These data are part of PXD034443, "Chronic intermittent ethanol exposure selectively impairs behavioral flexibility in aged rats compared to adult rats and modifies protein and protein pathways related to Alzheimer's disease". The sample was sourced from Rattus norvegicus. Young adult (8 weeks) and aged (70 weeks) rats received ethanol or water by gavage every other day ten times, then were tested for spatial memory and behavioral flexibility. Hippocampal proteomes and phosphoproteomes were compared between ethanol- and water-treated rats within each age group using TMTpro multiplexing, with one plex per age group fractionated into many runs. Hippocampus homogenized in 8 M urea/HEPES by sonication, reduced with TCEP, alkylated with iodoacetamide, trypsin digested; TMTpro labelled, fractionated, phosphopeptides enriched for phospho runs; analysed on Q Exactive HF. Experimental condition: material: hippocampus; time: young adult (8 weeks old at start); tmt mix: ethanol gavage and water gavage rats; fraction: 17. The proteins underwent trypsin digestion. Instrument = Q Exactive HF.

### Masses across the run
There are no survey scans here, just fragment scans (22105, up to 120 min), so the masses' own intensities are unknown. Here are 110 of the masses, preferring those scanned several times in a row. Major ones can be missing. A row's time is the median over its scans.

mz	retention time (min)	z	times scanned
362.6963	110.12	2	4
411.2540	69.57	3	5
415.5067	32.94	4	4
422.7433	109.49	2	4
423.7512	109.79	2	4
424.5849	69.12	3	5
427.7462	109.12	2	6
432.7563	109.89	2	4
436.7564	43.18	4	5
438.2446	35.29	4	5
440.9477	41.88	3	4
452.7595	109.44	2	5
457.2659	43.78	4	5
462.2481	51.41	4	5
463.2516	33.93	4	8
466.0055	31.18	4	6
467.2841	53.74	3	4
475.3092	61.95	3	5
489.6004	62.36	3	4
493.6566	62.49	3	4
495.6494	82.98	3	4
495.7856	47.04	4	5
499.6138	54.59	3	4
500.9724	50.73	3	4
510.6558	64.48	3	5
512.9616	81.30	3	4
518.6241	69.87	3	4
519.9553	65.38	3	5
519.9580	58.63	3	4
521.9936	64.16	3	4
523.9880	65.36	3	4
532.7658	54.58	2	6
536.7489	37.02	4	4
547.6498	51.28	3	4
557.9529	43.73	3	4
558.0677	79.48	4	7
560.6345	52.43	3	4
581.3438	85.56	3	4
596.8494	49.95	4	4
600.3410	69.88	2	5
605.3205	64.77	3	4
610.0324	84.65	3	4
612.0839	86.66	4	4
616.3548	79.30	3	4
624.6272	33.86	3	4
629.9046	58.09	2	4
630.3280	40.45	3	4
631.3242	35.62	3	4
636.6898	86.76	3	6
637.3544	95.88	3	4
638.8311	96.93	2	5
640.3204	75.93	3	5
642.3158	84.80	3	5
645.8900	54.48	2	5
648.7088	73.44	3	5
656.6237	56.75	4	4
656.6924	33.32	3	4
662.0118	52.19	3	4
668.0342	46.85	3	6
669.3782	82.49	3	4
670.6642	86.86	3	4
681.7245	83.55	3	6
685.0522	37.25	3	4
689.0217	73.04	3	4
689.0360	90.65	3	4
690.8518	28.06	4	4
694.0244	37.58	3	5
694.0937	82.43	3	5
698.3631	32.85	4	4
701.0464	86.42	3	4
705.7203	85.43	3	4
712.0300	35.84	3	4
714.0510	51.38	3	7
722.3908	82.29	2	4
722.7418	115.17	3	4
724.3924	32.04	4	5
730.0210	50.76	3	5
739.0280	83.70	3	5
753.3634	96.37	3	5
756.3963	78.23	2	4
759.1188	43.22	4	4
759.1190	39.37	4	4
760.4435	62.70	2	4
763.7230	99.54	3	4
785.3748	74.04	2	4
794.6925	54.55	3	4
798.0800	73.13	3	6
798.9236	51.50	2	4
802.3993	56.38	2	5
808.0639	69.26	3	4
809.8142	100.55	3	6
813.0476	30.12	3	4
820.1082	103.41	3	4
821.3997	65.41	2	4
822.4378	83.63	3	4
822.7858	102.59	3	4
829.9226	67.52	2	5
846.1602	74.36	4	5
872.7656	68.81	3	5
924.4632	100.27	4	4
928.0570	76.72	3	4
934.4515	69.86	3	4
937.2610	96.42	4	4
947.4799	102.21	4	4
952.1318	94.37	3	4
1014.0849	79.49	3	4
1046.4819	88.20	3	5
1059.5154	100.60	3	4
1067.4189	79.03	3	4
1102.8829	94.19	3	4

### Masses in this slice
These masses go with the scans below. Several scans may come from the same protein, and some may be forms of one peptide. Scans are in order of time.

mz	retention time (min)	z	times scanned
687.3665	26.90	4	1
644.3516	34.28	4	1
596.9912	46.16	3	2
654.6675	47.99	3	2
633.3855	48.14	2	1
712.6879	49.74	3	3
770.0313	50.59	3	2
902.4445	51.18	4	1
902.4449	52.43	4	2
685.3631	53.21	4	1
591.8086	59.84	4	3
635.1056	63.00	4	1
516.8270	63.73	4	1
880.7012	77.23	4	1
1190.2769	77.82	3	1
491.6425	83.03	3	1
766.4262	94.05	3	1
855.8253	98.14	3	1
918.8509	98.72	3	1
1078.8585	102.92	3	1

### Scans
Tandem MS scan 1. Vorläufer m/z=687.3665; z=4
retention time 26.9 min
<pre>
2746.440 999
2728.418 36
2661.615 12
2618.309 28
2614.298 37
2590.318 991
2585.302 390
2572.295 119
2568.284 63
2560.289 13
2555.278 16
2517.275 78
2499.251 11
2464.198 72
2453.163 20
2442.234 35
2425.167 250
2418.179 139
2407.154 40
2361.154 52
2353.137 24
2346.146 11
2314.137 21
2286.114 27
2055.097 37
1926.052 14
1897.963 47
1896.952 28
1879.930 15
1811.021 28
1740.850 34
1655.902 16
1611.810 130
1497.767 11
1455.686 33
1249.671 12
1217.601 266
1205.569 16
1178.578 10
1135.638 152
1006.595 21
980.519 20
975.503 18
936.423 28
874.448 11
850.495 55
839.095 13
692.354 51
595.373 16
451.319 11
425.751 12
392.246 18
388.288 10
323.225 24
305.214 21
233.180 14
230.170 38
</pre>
Suggested sequence: (tmtpro)-SAGGDEN(deam)K(tmtpro)ENERPSAGSK(tmtpro), good
Source protein: Signal recognition particle subunit SRP68 (Srp68, A0A8I6G2B2)
Assigned peaks: intact tag 305.214, b1 392.246, y6²⁺ 425.751, y1 451.319, y3 595.373, b5 692.354, y6 850.495, b7 936.423, y7 1006.595, y8 1135.638, y9 1249.671, b9 1497.767, b10 1611.810, b11 1740.850, y11 1811.021, b12-NH3 1879.930, b12 1896.952, b12 iso1 1897.963, y12 1926.052, y13 2055.097, precursor 2746.440

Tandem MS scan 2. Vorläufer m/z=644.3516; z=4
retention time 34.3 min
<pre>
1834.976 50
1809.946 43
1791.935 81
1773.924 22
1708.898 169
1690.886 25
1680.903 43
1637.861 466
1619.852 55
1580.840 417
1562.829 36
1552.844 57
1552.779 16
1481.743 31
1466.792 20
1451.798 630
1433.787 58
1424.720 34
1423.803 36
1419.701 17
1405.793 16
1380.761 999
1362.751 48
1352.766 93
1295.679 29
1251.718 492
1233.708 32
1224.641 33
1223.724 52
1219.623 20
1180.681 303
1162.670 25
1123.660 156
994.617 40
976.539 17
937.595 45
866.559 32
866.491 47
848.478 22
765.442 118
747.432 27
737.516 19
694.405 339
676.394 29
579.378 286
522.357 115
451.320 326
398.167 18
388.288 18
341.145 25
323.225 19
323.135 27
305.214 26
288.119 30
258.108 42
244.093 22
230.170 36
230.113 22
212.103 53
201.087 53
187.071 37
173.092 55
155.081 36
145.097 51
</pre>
Suggested sequence: (tmtpro)-K(tmtpro)EAGEGAEAEGATADGAK(tmtpro), firm
Source protein: Myristoylated alanine-rich C-kinase substrate (Marcks, P30009)
Assigned peaks: int. AT-CO 145.097, int. AT-H2O 155.081, int. AT 173.092, int. GE 187.071, int. EA 201.087, int. GAT-H2O 212.103, int. GAT 230.113, int. GEG 244.093, int. EAG 258.108, int. TAD 288.119, intact tag 305.214, y1 451.320, y2 522.357, y3 579.378, y4-H2O 676.394, y4 694.405, b1 737.516, y5-H2O 747.432, y5 765.442, y6-H2O 848.478, y6 866.491, b2 866.559, b3 937.595, y8-H2O 976.539, b4 994.617, b5 1123.660, b6-H2O 1162.670, b6 1180.681, a7 1223.724, b7-H2O 1233.708, b7 1251.718, a8 1352.766, b8-H2O 1362.751, b8 1380.761, a9 1423.803, b9-H2O 1433.787, b9 1451.798, a10 1552.844, b10-H2O 1562.829, b10 1580.840, b11-H2O 1619.852, b11 1637.861, a12 1680.903, b12-H2O 1690.886, b12 1708.898, b13-H2O 1791.935, b13 1809.946

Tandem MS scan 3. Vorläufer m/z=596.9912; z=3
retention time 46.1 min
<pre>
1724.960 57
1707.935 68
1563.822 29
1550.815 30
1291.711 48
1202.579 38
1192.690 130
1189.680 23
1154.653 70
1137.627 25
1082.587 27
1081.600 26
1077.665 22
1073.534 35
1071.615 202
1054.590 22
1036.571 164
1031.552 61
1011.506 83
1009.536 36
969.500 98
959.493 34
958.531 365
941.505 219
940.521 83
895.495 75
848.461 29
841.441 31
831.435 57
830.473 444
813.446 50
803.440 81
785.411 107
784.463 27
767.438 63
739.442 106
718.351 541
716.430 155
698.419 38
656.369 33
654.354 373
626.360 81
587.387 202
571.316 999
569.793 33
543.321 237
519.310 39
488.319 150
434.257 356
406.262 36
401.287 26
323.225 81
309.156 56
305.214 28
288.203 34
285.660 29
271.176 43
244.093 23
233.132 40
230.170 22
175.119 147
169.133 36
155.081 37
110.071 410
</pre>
Suggested sequence: (tmtpro)-EHM(ox)IQNEVSILR, firm
Source protein: Serine/threonine-protein kinase DCLK1 (Dclk1, A0A8I5ZWQ8)
Assigned peaks: Imm-H 110.071, y1 175.119, int. NE 244.093, y2-NH3 271.176, y2 288.203, intact tag 305.214, y3 401.287, a1 406.262, b1 434.257, y4 488.319, a2 543.321, b2 571.316, y5 587.387, b3-CH4SO 654.354, y6-H2O 698.419, y6 716.430, b3 718.351, b4-CH4SO 767.438, a4 803.440, y7-NH3 813.446, y7 830.473, b4 831.435, b5-CH4SO 895.495, y8-H2O 940.521, y8-NH3 941.505, y8 958.531, b5 959.493, b6-CH4SO 1009.536, y9-NH3 1054.590, y9 1071.615, b6 1073.534, y10-CH4SO 1154.653, b7 1202.579, y11-CH4SO 1291.711

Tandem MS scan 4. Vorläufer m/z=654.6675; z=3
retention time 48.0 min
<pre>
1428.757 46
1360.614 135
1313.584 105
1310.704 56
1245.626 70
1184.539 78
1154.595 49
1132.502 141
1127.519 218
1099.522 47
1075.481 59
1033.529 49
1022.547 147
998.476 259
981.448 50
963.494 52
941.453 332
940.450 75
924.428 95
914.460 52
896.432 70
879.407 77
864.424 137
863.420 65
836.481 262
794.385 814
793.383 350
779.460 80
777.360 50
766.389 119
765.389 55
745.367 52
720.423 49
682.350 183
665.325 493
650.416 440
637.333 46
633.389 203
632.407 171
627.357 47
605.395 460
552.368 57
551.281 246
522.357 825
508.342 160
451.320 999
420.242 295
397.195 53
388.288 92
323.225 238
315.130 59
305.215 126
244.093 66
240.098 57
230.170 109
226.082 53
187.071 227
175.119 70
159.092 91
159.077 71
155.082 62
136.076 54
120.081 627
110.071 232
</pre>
Suggested sequence: (tmtpro)-DMNQFGEGEQAK(tmtpro), firm
Source protein: Vigilin (Hdlbp, Q9Z1A6)
Assigned peaks: Imm-F 120.081, int. GE-CO 159.077, int. GE 187.071, int. GEG-H2O 226.082, int. GEG 244.093, intact tag 305.215, int. GEQ 315.130, b1 420.242, y1 451.320, y2 522.357, b2 551.281, y3-H2O 632.407, y3-NH3 633.389, a3 637.333, y3 650.416, b3 665.325, a4 765.389, y4 779.460, b4 793.383, y5 836.481, b5 940.450, y7 1022.547

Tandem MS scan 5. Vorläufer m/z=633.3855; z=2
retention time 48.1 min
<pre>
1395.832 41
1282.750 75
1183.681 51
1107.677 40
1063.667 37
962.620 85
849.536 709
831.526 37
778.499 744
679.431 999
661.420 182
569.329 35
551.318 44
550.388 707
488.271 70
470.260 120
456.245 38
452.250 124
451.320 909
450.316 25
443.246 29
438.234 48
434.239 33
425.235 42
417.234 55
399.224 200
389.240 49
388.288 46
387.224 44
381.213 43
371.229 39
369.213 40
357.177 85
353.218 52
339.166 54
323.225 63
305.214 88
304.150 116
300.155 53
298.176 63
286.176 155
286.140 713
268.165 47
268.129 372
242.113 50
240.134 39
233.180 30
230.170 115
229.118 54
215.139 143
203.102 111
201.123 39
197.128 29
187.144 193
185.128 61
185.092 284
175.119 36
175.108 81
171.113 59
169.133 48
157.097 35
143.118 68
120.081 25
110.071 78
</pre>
Suggested sequence: TTTIAVEVK(tmtpro), firm
Source protein: Vigilin (Hdlbp, Q9Z1A6)
Assigned peaks: int. AV-CO 143.118, int. AV 171.113, a2 175.108, b2-H2O 185.092, int. IA 185.128, int. TI-CO 187.144, int. TI-H2O 197.128, int. VE-CO 201.123, b2 203.102, int. TI 215.139, int. VE 229.118, int. TIA-H2O 268.165, b3-H2O 286.140, int. TIA 286.176, int. AVE 300.155, b3 304.150, intact tag 305.214, int. TTIA 387.224, a4 389.240, b4-H2O 399.224, b4 417.234, y1 451.320, b5-H2O 470.260, b5 488.271, y2 550.388, b6-H2O 569.329, y3-H2O 661.420, y3 679.431, y4 778.499, y5-H2O 831.526, y5 849.536, y6 962.620, y7 1063.667

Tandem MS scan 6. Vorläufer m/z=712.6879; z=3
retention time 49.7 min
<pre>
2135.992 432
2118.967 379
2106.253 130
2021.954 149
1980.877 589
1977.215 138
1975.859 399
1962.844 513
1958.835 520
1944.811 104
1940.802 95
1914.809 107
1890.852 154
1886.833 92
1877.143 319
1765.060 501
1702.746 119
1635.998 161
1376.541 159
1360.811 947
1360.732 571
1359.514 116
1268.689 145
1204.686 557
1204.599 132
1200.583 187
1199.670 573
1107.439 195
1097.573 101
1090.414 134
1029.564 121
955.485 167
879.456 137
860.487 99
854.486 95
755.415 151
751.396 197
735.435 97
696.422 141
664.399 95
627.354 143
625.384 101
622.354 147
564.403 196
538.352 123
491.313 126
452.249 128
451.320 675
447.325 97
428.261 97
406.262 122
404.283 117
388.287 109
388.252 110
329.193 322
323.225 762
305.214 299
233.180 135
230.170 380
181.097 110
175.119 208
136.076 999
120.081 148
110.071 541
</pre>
Suggested sequence: (tmtpro)-VSMEQC(cam)GGEVQGQIPGR, good
Source protein: DLG associated protein 4 (Dlgap4, A0A8I6ACV4)
Assigned peaks: y1 175.119, intact tag 305.214, y3 329.193, b1 404.283, b2 491.313, b3 622.354, y6 627.354, b4 751.396, y7 755.415, y8 854.486, b5 879.456, y11 1097.573

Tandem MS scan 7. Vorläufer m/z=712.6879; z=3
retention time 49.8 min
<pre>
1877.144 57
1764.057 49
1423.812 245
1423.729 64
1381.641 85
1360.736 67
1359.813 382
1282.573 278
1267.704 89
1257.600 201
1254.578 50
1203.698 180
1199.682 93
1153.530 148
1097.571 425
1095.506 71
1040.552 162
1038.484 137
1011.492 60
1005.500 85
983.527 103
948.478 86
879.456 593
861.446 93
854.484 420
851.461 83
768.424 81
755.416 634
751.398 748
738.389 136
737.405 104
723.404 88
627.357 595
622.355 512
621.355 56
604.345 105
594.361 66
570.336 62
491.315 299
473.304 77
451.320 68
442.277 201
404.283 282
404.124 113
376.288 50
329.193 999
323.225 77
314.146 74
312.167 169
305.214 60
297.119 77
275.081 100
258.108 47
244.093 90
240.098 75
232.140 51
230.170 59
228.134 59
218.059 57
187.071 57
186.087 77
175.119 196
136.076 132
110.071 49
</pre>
Same precursor as scan 6 and at about the same time. The peaks in common include scan 6's b4, b5, y1, y3, y6, y7, y8 and y11.
Suggested sequence: (tmtpro)-VSMEQC(cam)GGEVQGQIPGR, firm
Source protein: DLG associated protein 4 (Dlgap4, A0A8I6ACV4)
Assigned peaks: y1 175.119, int. QG 186.087, int. GE 187.071, int. C(cam)G 218.059, int. VQ 228.134, y2 232.140, int. EQ-H2O 240.098, int. GGE 244.093, int. EQ 258.108, int. C(cam)GG 275.081, intact tag 305.214, y3-NH3 312.167, int. QGQ 314.146, y3 329.193, a1 376.288, int. C(cam)GGE 404.124, b1 404.283, y4 442.277, b2-H2O 473.304, b2 491.315, y5 570.336, a3 594.361, b3-H2O 604.345, b3 622.355, y6 627.357, a4 723.404, y7-NH3 738.389, b4 751.398, y7 755.416, a5 851.461, y8 854.484, b5-H2O 861.446, b5 879.456, y9 983.527, y10 1040.552, y11 1097.571, b8 1153.530, a9 1254.578, y12 1257.600, b9 1282.573, b10 1381.641

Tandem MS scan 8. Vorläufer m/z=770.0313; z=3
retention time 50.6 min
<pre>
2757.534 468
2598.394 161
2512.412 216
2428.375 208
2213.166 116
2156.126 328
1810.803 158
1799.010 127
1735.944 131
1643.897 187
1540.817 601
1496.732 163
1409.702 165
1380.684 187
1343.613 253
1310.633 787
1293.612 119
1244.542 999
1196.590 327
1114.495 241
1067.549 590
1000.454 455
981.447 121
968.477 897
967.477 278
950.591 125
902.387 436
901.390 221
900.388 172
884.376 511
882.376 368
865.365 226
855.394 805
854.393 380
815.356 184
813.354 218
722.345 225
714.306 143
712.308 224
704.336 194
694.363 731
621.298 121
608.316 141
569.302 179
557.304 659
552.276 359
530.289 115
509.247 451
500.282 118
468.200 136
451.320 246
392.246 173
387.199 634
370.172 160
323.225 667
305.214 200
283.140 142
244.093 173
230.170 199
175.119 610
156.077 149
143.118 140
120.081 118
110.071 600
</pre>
Suggested sequence: (tmtpro)-SC(cam)C(cam)TSVNEVIC(cam)HGIPDR, firm
Source protein: Methionine aminopeptidase (Metap1, D3ZE72)
Assigned peaks: Imm-H 110.071, y1 175.119, intact tag 305.214, y3-NH3 370.172, y3 387.199, b1 392.246, int. IC(cam)HG 468.200, y4 500.282, b2 552.276, y5 557.304, y6 694.363, b3 712.308, b4 813.354, y7 854.393, b5-H2O 882.376, b5 900.388, y8 967.477, b6-H2O 981.447

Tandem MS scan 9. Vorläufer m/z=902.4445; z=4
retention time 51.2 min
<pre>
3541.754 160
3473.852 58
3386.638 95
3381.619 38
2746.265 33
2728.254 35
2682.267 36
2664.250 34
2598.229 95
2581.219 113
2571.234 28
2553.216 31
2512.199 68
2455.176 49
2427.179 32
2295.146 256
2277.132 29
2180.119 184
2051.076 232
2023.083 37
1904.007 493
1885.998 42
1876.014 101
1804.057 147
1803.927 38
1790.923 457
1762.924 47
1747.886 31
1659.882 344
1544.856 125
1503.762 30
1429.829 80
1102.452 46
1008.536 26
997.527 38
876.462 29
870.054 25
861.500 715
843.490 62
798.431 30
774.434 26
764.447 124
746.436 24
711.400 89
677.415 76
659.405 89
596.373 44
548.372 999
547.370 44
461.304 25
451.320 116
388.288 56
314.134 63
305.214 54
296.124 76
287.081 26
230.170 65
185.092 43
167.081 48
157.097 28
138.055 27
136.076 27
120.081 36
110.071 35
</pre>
Suggested sequence: YK(tmtpro)DSAQK(tmtpro)DDMIFEDC(cam)GSM(ox)PSEPK(tmtpro), firm
Source protein: Sodium/potassium-transporting ATPase subunit beta-1 (Atp1b1, P07340)
Assigned peaks: Imm-F 120.081, Imm-Y 136.076, int. PS-CO 157.097, int. PS-H2O 167.081, int. PS 185.092, int. PSE-H2O 296.124, intact tag 305.214, int. PSE 314.134, y1 451.320, y2 548.372, b2 596.373, y3-H2O 659.405, y3 677.415, b3 711.400, y4-H2O 746.436, y4 764.447, b4 798.431, y5-H2O 843.490, y5 861.500, b6 997.527, y6 1008.536, b7 1429.829, b8 1544.856, b9 1659.882, a10 1762.924, b10 1790.923, a11 1876.014, b11-H2O 1885.998, b11 1904.007, a12 2023.083, b12 2051.076, b13 2180.119, b14-H2O 2277.132, b14 2295.146, a15 2427.179, b15 2455.176, b16 2512.199, b17-H2O 2581.219, b18-CH4SO 2682.267, b18-H2O 2728.254, b18 2746.265

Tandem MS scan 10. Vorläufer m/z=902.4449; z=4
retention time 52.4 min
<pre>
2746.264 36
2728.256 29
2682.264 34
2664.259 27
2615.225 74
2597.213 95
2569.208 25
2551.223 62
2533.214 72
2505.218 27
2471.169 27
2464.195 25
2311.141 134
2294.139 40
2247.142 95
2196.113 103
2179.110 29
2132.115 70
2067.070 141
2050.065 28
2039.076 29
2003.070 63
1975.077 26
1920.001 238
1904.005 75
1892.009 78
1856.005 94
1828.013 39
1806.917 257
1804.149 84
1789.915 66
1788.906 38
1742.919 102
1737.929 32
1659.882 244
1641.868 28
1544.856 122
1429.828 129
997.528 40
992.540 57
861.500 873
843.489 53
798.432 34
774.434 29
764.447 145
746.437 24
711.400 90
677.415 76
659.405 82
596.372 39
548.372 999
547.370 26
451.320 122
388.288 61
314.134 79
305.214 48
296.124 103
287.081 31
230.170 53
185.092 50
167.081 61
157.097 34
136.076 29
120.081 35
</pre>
Same precursor as scan 9. A modification may sit on another residue here, which would move the fragments between the two sites. Recurring here: that scan's b8, b9, b18, y1, y2, y3, y4 and y5.
Suggested sequence: YK(tmtpro)DSAQK(tmtpro)DDM(ox)IFEDC(cam)GSMPSEPK(tmtpro), firm
Source protein: Sodium/potassium-transporting ATPase subunit beta-1 (Atp1b1, P07340)
Assigned peaks: Imm-F 120.081, Imm-Y 136.076, int. PS-CO 157.097, int. PS-H2O 167.081, int. PS 185.092, int. PSE-H2O 296.124, intact tag 305.214, int. PSE 314.134, y1 451.320, y2 548.372, b2 596.372, y3-H2O 659.405, y3 677.415, b3 711.400, y4-H2O 746.437, y4 764.447, b4 798.432, y5-H2O 843.489, y5 861.500, y6 992.540, b6 997.528, b7 1429.828, b8 1544.856, b9-H2O 1641.868, b9 1659.882, b10-CH4SO 1742.919, b10-H2O 1788.906, b10-H2O iso1 1789.915, b10 1806.917, b11-CH4SO 1856.005, a11 1892.009, b11 1920.001, b12-CH4SO 2003.070, a12 2039.076, b12 2067.070, b13-CH4SO 2132.115, b13 2196.113, b14-CH4SO 2247.142, b14 2311.141, b16-CH4SO 2464.195, b15 2471.169, b17-CH4SO 2551.223, b17-H2O 2597.213, b17 2615.225, b18-CH4SO 2682.264, b18-H2O 2728.256, b18 2746.264

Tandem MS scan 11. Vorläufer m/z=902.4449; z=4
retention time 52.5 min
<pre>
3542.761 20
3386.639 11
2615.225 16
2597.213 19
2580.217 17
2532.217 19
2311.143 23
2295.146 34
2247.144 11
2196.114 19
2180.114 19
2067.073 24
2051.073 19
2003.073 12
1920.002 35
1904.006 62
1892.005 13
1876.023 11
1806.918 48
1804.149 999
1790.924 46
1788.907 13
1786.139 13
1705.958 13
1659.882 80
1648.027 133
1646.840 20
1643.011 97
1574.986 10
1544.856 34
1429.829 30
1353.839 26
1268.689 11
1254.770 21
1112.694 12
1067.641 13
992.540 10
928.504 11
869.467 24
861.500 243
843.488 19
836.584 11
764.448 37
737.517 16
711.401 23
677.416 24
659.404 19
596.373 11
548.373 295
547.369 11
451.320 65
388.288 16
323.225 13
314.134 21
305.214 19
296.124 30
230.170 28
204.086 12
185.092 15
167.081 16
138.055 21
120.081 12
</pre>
The same precursor as scan 10 and at about the same time. The peaks in common include that scan's b14, b17, y1, y2, y3, y4, y5 and y6.
Suggested sequence: YK(tmtpro)DSAQK(tmtpro)DDM(ox)IFEDC(cam)GSMPSEPK(tmtpro), firm
Source protein: Sodium/potassium-transporting ATPase subunit beta-1 (Atp1b1, P07340)
Assigned peaks: Imm-F 120.081, int. PSE-H2O 296.124, intact tag 305.214, int. PSE 314.134, y1 451.320, y2 548.373, b2 596.373, y3-H2O 659.404, y3 677.416, b3 711.401, y4 764.448, y5-H2O 843.488, y5 861.500, b5 869.467, y6 992.540, b7 1429.829, b8 1544.856, b9 1659.882, b10-H2O 1788.907, b10 1806.918, a11 1892.005, b11 1920.002, b12-CH4SO 2003.073, b12 2067.073, b13 2196.114, b14-CH4SO 2247.144, b14 2311.143, b17-H2O 2597.213, b17 2615.225

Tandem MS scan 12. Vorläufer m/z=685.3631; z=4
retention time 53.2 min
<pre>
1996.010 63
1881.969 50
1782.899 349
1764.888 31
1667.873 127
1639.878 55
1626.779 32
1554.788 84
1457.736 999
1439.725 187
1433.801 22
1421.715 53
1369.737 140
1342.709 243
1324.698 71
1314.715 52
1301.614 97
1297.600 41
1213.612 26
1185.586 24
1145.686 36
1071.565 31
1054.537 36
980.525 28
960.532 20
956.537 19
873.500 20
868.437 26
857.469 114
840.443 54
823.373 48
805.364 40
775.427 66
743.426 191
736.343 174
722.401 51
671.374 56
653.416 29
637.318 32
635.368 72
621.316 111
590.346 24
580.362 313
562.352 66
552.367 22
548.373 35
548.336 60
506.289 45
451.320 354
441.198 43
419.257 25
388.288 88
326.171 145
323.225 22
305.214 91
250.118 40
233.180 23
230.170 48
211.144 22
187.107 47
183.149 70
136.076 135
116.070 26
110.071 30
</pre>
Suggested sequence: (tmtpro)-GGSDDSSK(tmtpro)DPIDVNYEK(tmtpro), firm
Source protein: Poly [ADP-ribose] polymerase 1 (Parp1, P27008)
Assigned peaks: Imm-Y 136.076, int. PI-CO 183.149, int. PI 211.144, intact tag 305.214, int. DPI 326.171, b2 419.257, int. DPID 441.198, y1 451.320, b3 506.289, int. K(tmtpro)D 548.336, y2-H2O 562.352, y2 580.362, b4 621.316, int. SK(tmtpro)D 635.368, int. DSSK(tmtpro) 722.401, b5 736.343, y3 743.426, b6-H2O 805.364, b6 823.373, y4-NH3 840.443, y4 857.469, y5 956.537, y6-NH3 1054.537, y6 1071.565, a8 1314.715, b8-H2O 1324.698, b8 1342.709, b9-H2O 1439.725, b9 1457.736, b10 1554.788, a11 1639.878, b11 1667.873, b12-H2O 1764.888, b12 1782.899, b13 1881.969, b14 1996.010

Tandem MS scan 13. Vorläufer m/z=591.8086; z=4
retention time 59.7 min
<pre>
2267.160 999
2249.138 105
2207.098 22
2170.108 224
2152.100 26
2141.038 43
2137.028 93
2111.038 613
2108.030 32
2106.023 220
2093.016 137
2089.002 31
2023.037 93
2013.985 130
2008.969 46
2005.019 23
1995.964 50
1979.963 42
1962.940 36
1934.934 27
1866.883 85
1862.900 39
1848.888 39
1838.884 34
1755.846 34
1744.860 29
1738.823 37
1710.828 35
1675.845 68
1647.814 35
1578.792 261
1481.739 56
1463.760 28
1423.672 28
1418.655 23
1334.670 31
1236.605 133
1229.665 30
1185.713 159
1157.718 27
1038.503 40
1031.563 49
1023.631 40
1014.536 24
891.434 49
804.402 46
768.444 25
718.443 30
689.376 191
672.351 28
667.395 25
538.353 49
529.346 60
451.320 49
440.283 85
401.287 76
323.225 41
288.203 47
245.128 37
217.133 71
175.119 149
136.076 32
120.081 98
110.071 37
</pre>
Suggested sequence: (tmtpro)-PPFYYRPTFSDC(cam)QLLR, firm
Source protein: ArfGAP with dual PH domains 1 (Adap1, A0A8I5ZRW6)
Assigned peaks: Imm-F 120.081, Imm-Y 136.076, y1 175.119, y2 288.203, y3 401.287, y4 529.346, y5-NH3 672.351, y5 689.376, y6 804.402, y7 891.434, y8 1038.503, y10 1236.605, b11 1675.845, y14-NH3 1848.888, y15 1962.940

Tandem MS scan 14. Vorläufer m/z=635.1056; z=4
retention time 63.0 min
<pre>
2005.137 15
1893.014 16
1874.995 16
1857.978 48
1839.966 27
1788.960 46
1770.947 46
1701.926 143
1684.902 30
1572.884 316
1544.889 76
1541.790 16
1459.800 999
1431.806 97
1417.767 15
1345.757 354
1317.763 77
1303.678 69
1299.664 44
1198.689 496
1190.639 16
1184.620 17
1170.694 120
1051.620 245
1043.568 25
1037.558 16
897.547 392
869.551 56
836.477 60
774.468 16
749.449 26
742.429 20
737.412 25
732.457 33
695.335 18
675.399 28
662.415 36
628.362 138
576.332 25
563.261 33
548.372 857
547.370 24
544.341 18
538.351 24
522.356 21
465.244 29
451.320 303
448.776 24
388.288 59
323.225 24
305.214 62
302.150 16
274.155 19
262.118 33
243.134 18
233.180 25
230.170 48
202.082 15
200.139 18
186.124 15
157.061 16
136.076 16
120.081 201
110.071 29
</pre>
Suggested sequence: (tmtpro)-C(cam)K(tmtpro)PGFFNLESSNPK(tmtpro), firm
Source protein: Laminin subunit gamma-1 (Lamc1, F1MAA7)
Assigned peaks: Imm-F 120.081, int. SN 202.082, int. LE 243.134, int. FN 262.118, int. PGF 302.150, intact tag 305.214, y1 451.320, b1 465.244, y2 548.372, int. PGFFN 563.261, y3 662.415, y4 749.449, y5 836.477, a2 869.551, b2 897.547, b4 1051.620, a5 1170.694, b5 1198.689, a6 1317.763, b6 1345.757, a7 1431.806, b7 1459.800, a8 1544.889, b8 1572.884, b9-NH3 1684.902, b9 1701.926, b10-H2O 1770.947, b10 1788.960, b11-H2O 1857.978

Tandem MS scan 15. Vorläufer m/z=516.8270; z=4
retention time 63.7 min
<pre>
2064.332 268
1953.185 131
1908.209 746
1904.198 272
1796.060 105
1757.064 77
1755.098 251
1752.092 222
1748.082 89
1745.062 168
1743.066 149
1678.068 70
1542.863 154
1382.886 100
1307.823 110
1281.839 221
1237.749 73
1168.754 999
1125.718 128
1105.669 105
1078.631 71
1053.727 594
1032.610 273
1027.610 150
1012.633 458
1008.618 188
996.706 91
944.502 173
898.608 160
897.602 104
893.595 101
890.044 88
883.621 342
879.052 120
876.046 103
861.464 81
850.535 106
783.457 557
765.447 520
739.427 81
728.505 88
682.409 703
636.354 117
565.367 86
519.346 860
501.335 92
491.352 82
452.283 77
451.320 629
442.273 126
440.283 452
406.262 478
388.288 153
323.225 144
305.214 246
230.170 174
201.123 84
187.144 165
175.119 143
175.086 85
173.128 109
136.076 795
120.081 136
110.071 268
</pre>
Suggested sequence: (tmtpro)-TIYTIDGLK(tmtpro)K(tmtpro), firm
Source protein: Serine/threonine-protein kinase DCLK1 (Dclk1, A0A8I5ZWQ8)
Assigned peaks: Imm-Y 136.076, intact tag 305.214, b1 406.262, y1 451.320, a2 491.352, b2-H2O 501.335, b2 519.346, b3 682.409, b4-H2O 765.447, b4 783.457, y2 883.621, y3 996.706, y4 1053.727, y5 1168.754, y6 1281.839, y7 1382.886

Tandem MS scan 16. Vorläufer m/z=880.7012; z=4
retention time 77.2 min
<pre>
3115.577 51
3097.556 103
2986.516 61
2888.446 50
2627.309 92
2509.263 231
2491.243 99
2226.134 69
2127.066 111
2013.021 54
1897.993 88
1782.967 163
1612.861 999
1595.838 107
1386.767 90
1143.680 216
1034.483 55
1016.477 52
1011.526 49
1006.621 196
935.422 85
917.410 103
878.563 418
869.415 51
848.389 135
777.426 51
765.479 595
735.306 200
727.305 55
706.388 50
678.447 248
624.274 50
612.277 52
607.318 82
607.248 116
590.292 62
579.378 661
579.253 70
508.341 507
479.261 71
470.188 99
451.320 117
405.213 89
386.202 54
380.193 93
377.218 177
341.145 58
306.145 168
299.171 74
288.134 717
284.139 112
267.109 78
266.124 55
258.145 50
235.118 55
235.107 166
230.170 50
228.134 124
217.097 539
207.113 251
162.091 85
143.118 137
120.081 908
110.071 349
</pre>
Suggested sequence: FSAVQVLEHPWVNDDGLPENEHQLSVAGK(tmtpro), firm
Source protein: Serine/threonine-protein kinase DCLK1 (Dclk1, A0A8I5ZWQ8)
Assigned peaks: Imm-H 110.071, Imm-F 120.081, a2 207.113, b2-H2O 217.097, int. VQ 228.134, b2 235.107, int. HP 235.118, int. SAV 258.145, int. HQ 266.124, int. EH 267.109, int. PW 284.139, b3-H2O 288.134, int. AVQ 299.171, b3 306.145, int. PEN 341.145, a4 377.218, int. LEH 380.193, int. SAVQ 386.202, b4 405.213, y1 451.320, int. PENE 470.188, int. VLEH 479.261, y2 508.341, y3 579.378, int. PENEH 607.248, int. PWVND 612.277, y4 678.447, int. PWVNDD 727.305, int. PENEHQ 735.306, y5 765.479, b15²⁺ 869.415, y6 878.563, y7 1006.621, b9 1011.526, y8 1143.680, y10 1386.767, y12-NH3 1595.838, y12 1612.861, y14 1782.967, y15 1897.993, y16 2013.021, y17 2127.066, y18 2226.134, y20-H2O 2491.243, y20 2509.263, y23 2888.446, y25-H2O 3097.556, y25 3115.577

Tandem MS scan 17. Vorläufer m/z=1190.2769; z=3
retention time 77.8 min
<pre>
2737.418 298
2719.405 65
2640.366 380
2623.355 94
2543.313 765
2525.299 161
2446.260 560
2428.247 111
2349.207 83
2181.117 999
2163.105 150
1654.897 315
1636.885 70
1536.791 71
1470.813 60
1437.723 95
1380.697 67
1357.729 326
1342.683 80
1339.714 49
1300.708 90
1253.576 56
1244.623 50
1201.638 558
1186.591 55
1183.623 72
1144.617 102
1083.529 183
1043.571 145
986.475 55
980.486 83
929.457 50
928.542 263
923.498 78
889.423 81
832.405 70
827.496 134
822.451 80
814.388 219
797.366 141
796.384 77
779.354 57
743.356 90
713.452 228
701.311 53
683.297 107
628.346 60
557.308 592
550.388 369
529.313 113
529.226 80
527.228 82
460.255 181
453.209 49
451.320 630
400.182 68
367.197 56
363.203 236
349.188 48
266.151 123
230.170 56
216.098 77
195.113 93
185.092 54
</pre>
Suggested sequence: NTTTELTAPPPPPAPPATC(cam)PSLGVGTDTNYVK(tmtpro), firm
Source protein: DLG associated protein 4 (Dlgap4, A0A8I6ACV4)
Assigned peaks: int. PS 185.092, int. PP 195.113, b2 216.098, int. APP 266.151, int. APPP 363.203, int. TAPP 367.197, b4-H2O 400.182, y1 451.320, int. PPPPA 460.255, int. PPATC(cam) 527.228, b5-H2O 529.226, y2 550.388, int. PPPPPA 557.308, y3 713.452, b7-H2O 743.356, b8-H2O 814.388, y4 827.496, b8 832.405, y5 928.542, b9 929.457, y6 1043.571, y7 1144.617, y8-H2O 1183.623, y8 1201.638, y9 1300.708, y10-H2O 1339.714, y10 1357.729, y11 1470.813, y13-H2O 1636.885, y13 1654.897, y18-H2O 2163.105, y18 2181.117, y20 2349.207, y21-H2O 2428.247, y21 2446.260, y22-H2O 2525.299, y22 2543.313, y23-NH3 2623.355, y23 2640.366, y24-H2O 2719.405, y24 2737.418

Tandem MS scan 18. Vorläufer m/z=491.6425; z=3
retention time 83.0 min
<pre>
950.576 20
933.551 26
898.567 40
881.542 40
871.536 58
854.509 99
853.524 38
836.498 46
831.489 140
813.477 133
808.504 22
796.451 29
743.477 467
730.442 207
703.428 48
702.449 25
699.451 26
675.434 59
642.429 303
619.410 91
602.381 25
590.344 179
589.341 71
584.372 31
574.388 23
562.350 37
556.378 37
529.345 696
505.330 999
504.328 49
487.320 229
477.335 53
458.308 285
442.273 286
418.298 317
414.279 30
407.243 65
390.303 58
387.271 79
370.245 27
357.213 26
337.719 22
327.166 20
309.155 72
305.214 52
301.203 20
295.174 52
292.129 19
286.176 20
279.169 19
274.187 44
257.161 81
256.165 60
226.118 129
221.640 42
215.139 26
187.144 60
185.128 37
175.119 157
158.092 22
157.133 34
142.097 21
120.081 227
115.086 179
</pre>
Suggested sequence: (tmtpro)-LSPQTLAAIVR, firm
Source protein: Grancalcin (Gca, D3ZYI0)
Assigned peaks: int. LA-CO 157.133, y1-NH3 158.092, y1 175.119, int. LA 185.128, int. TL-CO 187.144, int. TL 215.139, int. PQ 226.118, int. LAA 256.165, y2-NH3 257.161, y2 274.187, int. TLA 286.176, intact tag 305.214, int. PQT-H2O 309.155, int. PQT 327.166, int. TLAA 357.213, y3-NH3 370.245, y3 387.271, a1 390.303, b1 418.298, y4 458.308, a2 477.335, b2-H2O 487.320, b2 505.330, y5 529.345, a3 574.388, b3-H2O 584.372, b3 602.381, y6 642.429, a4 702.449, b4 730.442, y7 743.477, b5-H2O 813.477, b5 831.489, y8-H2O 853.524, y8-NH3 854.509, y8 871.536, y9-H2O 950.576

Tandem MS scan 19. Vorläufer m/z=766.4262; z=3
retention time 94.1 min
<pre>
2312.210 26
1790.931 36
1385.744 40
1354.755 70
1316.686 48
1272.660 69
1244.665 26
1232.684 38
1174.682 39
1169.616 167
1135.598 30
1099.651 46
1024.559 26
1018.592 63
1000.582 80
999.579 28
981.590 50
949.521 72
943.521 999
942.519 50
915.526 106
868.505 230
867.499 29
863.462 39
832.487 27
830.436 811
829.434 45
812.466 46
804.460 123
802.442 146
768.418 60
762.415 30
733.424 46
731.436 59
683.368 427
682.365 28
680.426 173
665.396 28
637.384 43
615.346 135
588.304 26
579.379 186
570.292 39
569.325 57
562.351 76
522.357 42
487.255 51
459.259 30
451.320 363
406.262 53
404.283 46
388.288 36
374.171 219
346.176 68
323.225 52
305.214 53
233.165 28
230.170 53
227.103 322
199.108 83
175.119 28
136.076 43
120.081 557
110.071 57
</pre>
Suggested sequence: (tmtpro)-TYNFLPEFLTSTQK(tmtpro), firm
Source protein: Leukocyte elastase inhibitor A (Serpinb1a, Q4G075)
Assigned peaks: Imm-F 120.081, Imm-Y 136.076, int. PE-CO 199.108, int. PE 227.103, intact tag 305.214, int. PEF 374.171, b1 406.262, y1 451.320, int. FLPE 487.255, y2-NH3 562.351, b2 569.325, y2 579.379, int. PEFLT 588.304, y3 680.426, b3 683.368, a4 802.442, b4 830.436, y5 868.505, a5 915.526, b5 943.521, y6 981.590, b7 1169.616, b8 1316.686, y9 1354.755
Likely co-fragmented peptide: (tmtpro)-VPTMALTVGVGTVMDAK(tmtpro), 3+, precursor 766.77. Ions: y2 522.357, y3 637.384, b4 733.424, b5 804.460, y5 867.499, b7 1018.592, b9 1174.682

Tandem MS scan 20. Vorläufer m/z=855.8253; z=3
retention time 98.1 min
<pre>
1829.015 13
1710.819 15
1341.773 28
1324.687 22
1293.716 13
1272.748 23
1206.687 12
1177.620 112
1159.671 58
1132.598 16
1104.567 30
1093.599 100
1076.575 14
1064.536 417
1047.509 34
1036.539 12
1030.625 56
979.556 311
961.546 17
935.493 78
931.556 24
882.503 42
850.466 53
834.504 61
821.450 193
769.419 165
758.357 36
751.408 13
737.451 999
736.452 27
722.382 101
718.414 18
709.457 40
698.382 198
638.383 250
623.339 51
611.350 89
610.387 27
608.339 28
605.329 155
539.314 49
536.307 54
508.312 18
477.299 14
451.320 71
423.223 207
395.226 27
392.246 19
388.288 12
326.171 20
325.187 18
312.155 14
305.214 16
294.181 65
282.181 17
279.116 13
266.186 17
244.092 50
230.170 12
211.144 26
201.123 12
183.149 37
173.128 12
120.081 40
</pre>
Suggested sequence: (tmtpro)-SFVVPPVELSINPLASC(cam)K(tmtpro), firm
Source protein: Astrotactin-2 (Astn2, A0A096MK06)
Assigned peaks: Imm-F 120.081, int. LS-CO 173.128, int. PL-CO 183.149, int. LS 201.123, int. PL 211.144, int. PLA 282.181, int. VPP 294.181, intact tag 305.214, int. INP 325.187, int. PVE 326.171, b1 392.246, int. PPVE 423.223, y1 451.320, int. PPVEL 536.307, b2 539.314, a3 610.387, y2 611.350, int. PPVELS 623.339, b3 638.383, y3 698.382, a4 709.457, b4 737.451, y4-H2O 751.408, y4 769.419, b5 834.504, y5 882.503, b6 931.556, y6-H2O 961.546, y6 979.556, b7 1030.625, y7-NH3 1076.575, y7 1093.599, b8 1159.671, y8 1206.687, b9 1272.748, y9 1293.716, b10-H2O 1341.773, y14 1829.015

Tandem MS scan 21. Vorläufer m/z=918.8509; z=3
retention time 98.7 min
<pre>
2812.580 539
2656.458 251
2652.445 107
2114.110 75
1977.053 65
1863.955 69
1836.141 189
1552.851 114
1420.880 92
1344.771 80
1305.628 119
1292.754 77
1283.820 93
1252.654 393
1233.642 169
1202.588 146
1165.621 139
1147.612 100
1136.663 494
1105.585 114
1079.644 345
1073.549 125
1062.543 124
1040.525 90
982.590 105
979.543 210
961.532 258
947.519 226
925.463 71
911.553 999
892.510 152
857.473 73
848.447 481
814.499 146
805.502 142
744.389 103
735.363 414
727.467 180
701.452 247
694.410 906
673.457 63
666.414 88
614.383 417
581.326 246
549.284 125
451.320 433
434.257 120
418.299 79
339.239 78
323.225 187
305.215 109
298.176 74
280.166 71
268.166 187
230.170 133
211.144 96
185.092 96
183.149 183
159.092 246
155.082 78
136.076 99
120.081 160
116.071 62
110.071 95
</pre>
Suggested sequence: (tmtpro)-EFLPTSWSPIGVGPAPSLYK(tmtpro), firm
Source protein: RNA polymerase II-associated protein 1 (Rpap1, Q3T1I9)
Assigned peaks: Imm-F 120.081, Imm-Y 136.076, int. GP 155.082, Imm-W 159.092, int. LP-CO 183.149, int. SP 185.092, int. LP 211.144, int. PIG 268.166, int. SPI-H2O 280.166, int. SPI 298.176, intact tag 305.215, b1 434.257, y1 451.320, b2 581.326, y2 614.383, a3 666.414, b3 694.410, y3 727.467, y4 814.499, b5 892.510, y5 911.553, b6-H2O 961.532, b6 979.543, y6 982.590, y7 1079.644, y8 1136.663, b7-H2O 1147.612, b7 1165.621, b8 1252.654, y10 1292.754

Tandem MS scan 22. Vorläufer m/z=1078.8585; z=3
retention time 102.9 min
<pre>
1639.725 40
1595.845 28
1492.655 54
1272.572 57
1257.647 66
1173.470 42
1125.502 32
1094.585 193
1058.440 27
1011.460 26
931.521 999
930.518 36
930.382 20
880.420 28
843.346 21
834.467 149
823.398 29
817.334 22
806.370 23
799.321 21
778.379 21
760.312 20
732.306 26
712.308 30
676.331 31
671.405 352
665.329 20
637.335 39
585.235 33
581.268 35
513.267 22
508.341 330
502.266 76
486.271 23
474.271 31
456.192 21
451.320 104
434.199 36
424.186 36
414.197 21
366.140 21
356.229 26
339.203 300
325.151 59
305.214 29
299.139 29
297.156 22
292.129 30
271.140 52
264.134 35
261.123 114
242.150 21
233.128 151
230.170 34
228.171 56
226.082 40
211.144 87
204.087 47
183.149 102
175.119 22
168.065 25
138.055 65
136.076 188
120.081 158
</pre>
Suggested sequence: VGNIEYFGMGGFYGFPLQYYPYYGK(tmtpro), firm
Source protein: Sodium/potassium-transporting ATPase subunit beta-1 (Atp1b1, P07340)
Assigned peaks: Imm-F 120.081, Imm-Y 136.076, int. PL-CO 183.149, int. PL 211.144, int. YP-CO 233.128, int. LQ 242.150, int. YP 261.123, int. QY-CO 264.134, b3 271.140, int. QY 292.129, intact tag 305.214, int. PLQ 339.203, int. GNIE 414.197, int. YYP 424.186, y1 451.320, int. FPLQ 486.271, int. PLQY 502.266, y2 508.341, b5 513.267, int. PLQYY 665.329, y3 671.405, b6 676.331, b7-NH3 806.370, b7 823.398, y4 834.467, b8 880.420, y5 931.521, b9 1011.460, y6 1094.585, b11 1125.502, y7 1257.647, b12 1272.572, b14 1492.655, y10 1595.845, b15 1639.725

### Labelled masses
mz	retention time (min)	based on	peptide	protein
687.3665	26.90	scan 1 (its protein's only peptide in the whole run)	(tmtpro)-SAGGDEN(deam)K(tmtpro)ENERPSAGSK(tmtpro)	Srp68 (rests on one peptide)
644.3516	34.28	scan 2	(tmtpro)-K(tmtpro)EAGEGAEAEGATADGAK(tmtpro)	Marcks
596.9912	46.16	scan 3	(tmtpro)-EHM(ox)IQNEVSILR	Dclk1
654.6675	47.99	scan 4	(tmtpro)-DMNQFGEGEQAK(tmtpro)	Hdlbp
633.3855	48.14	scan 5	TTTIAVEVK(tmtpro)	Hdlbp
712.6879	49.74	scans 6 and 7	(tmtpro)-VSMEQC(cam)GGEVQGQIPGR	Dlgap4
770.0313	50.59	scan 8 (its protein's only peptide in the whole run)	(tmtpro)-SC(cam)C(cam)TSVNEVIC(cam)HGIPDR	Metap1 (rests on one peptide)
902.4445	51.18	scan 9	YK(tmtpro)DSAQK(tmtpro)DDMIFEDC(cam)GSM(ox)PSEPK(tmtpro)	Atp1b1
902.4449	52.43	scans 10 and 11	YK(tmtpro)DSAQK(tmtpro)DDM(ox)IFEDC(cam)GSMPSEPK(tmtpro)	Atp1b1
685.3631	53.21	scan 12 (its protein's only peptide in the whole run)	(tmtpro)-GGSDDSSK(tmtpro)DPIDVNYEK(tmtpro)	Parp1 (rests on one peptide)
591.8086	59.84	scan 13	(tmtpro)-PPFYYRPTFSDC(cam)QLLR	Adap1
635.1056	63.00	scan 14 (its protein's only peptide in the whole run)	(tmtpro)-C(cam)K(tmtpro)PGFFNLESSNPK(tmtpro)	Lamc1 (rests on one peptide)
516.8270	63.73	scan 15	(tmtpro)-TIYTIDGLK(tmtpro)K(tmtpro)	Dclk1
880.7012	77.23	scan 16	FSAVQVLEHPWVNDDGLPENEHQLSVAGK(tmtpro)	Dclk1
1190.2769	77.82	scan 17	NTTTELTAPPPPPAPPATC(cam)PSLGVGTDTNYVK(tmtpro)	Dlgap4
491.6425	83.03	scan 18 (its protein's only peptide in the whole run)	(tmtpro)-LSPQTLAAIVR	Gca (rests on one peptide)
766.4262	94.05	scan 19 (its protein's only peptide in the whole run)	(tmtpro)-TYNFLPEFLTSTQK(tmtpro)	Serpinb1a (rests on one peptide)
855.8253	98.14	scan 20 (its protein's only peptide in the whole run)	(tmtpro)-SFVVPPVELSINPLASC(cam)K(tmtpro)	Astn2 (rests on one peptide)
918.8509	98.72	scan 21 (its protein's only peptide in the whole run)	(tmtpro)-EFLPTSWSPIGVGPAPSLYK(tmtpro)	Rpap1 (rests on one peptide)
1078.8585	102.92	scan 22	VGNIEYFGMGGFYGFPLQYYPYYGK(tmtpro)	Atp1b1

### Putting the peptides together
- Scans 3, 15 and 16: 3 peptides of Serine/threonine-protein kinase DCLK1 (Dclk1, A0A8I5ZWQ8). These scans cover residues 107-116, 446-457 and 652-680 of its 756 residues.
- Scans 4 and 5: 2 peptides of Vigilin (Hdlbp, Q9Z1A6). These scans cover residues 91-102 and 295-303 of its 1268 residues.
- Scans 6, 7 and 17: 2 peptides of DLG associated protein 4 (Dlgap4, A0A8I6ACV4). These scans cover residues 258-289 and 918-934 of its 935 residues.
- Scans 9, 10, 11 and 22: 2 peptides of Sodium/potassium-transporting ATPase subunit beta-1 (Atp1b1, P07340). These scans cover residues 112-134 and 225-249 of its 304 residues.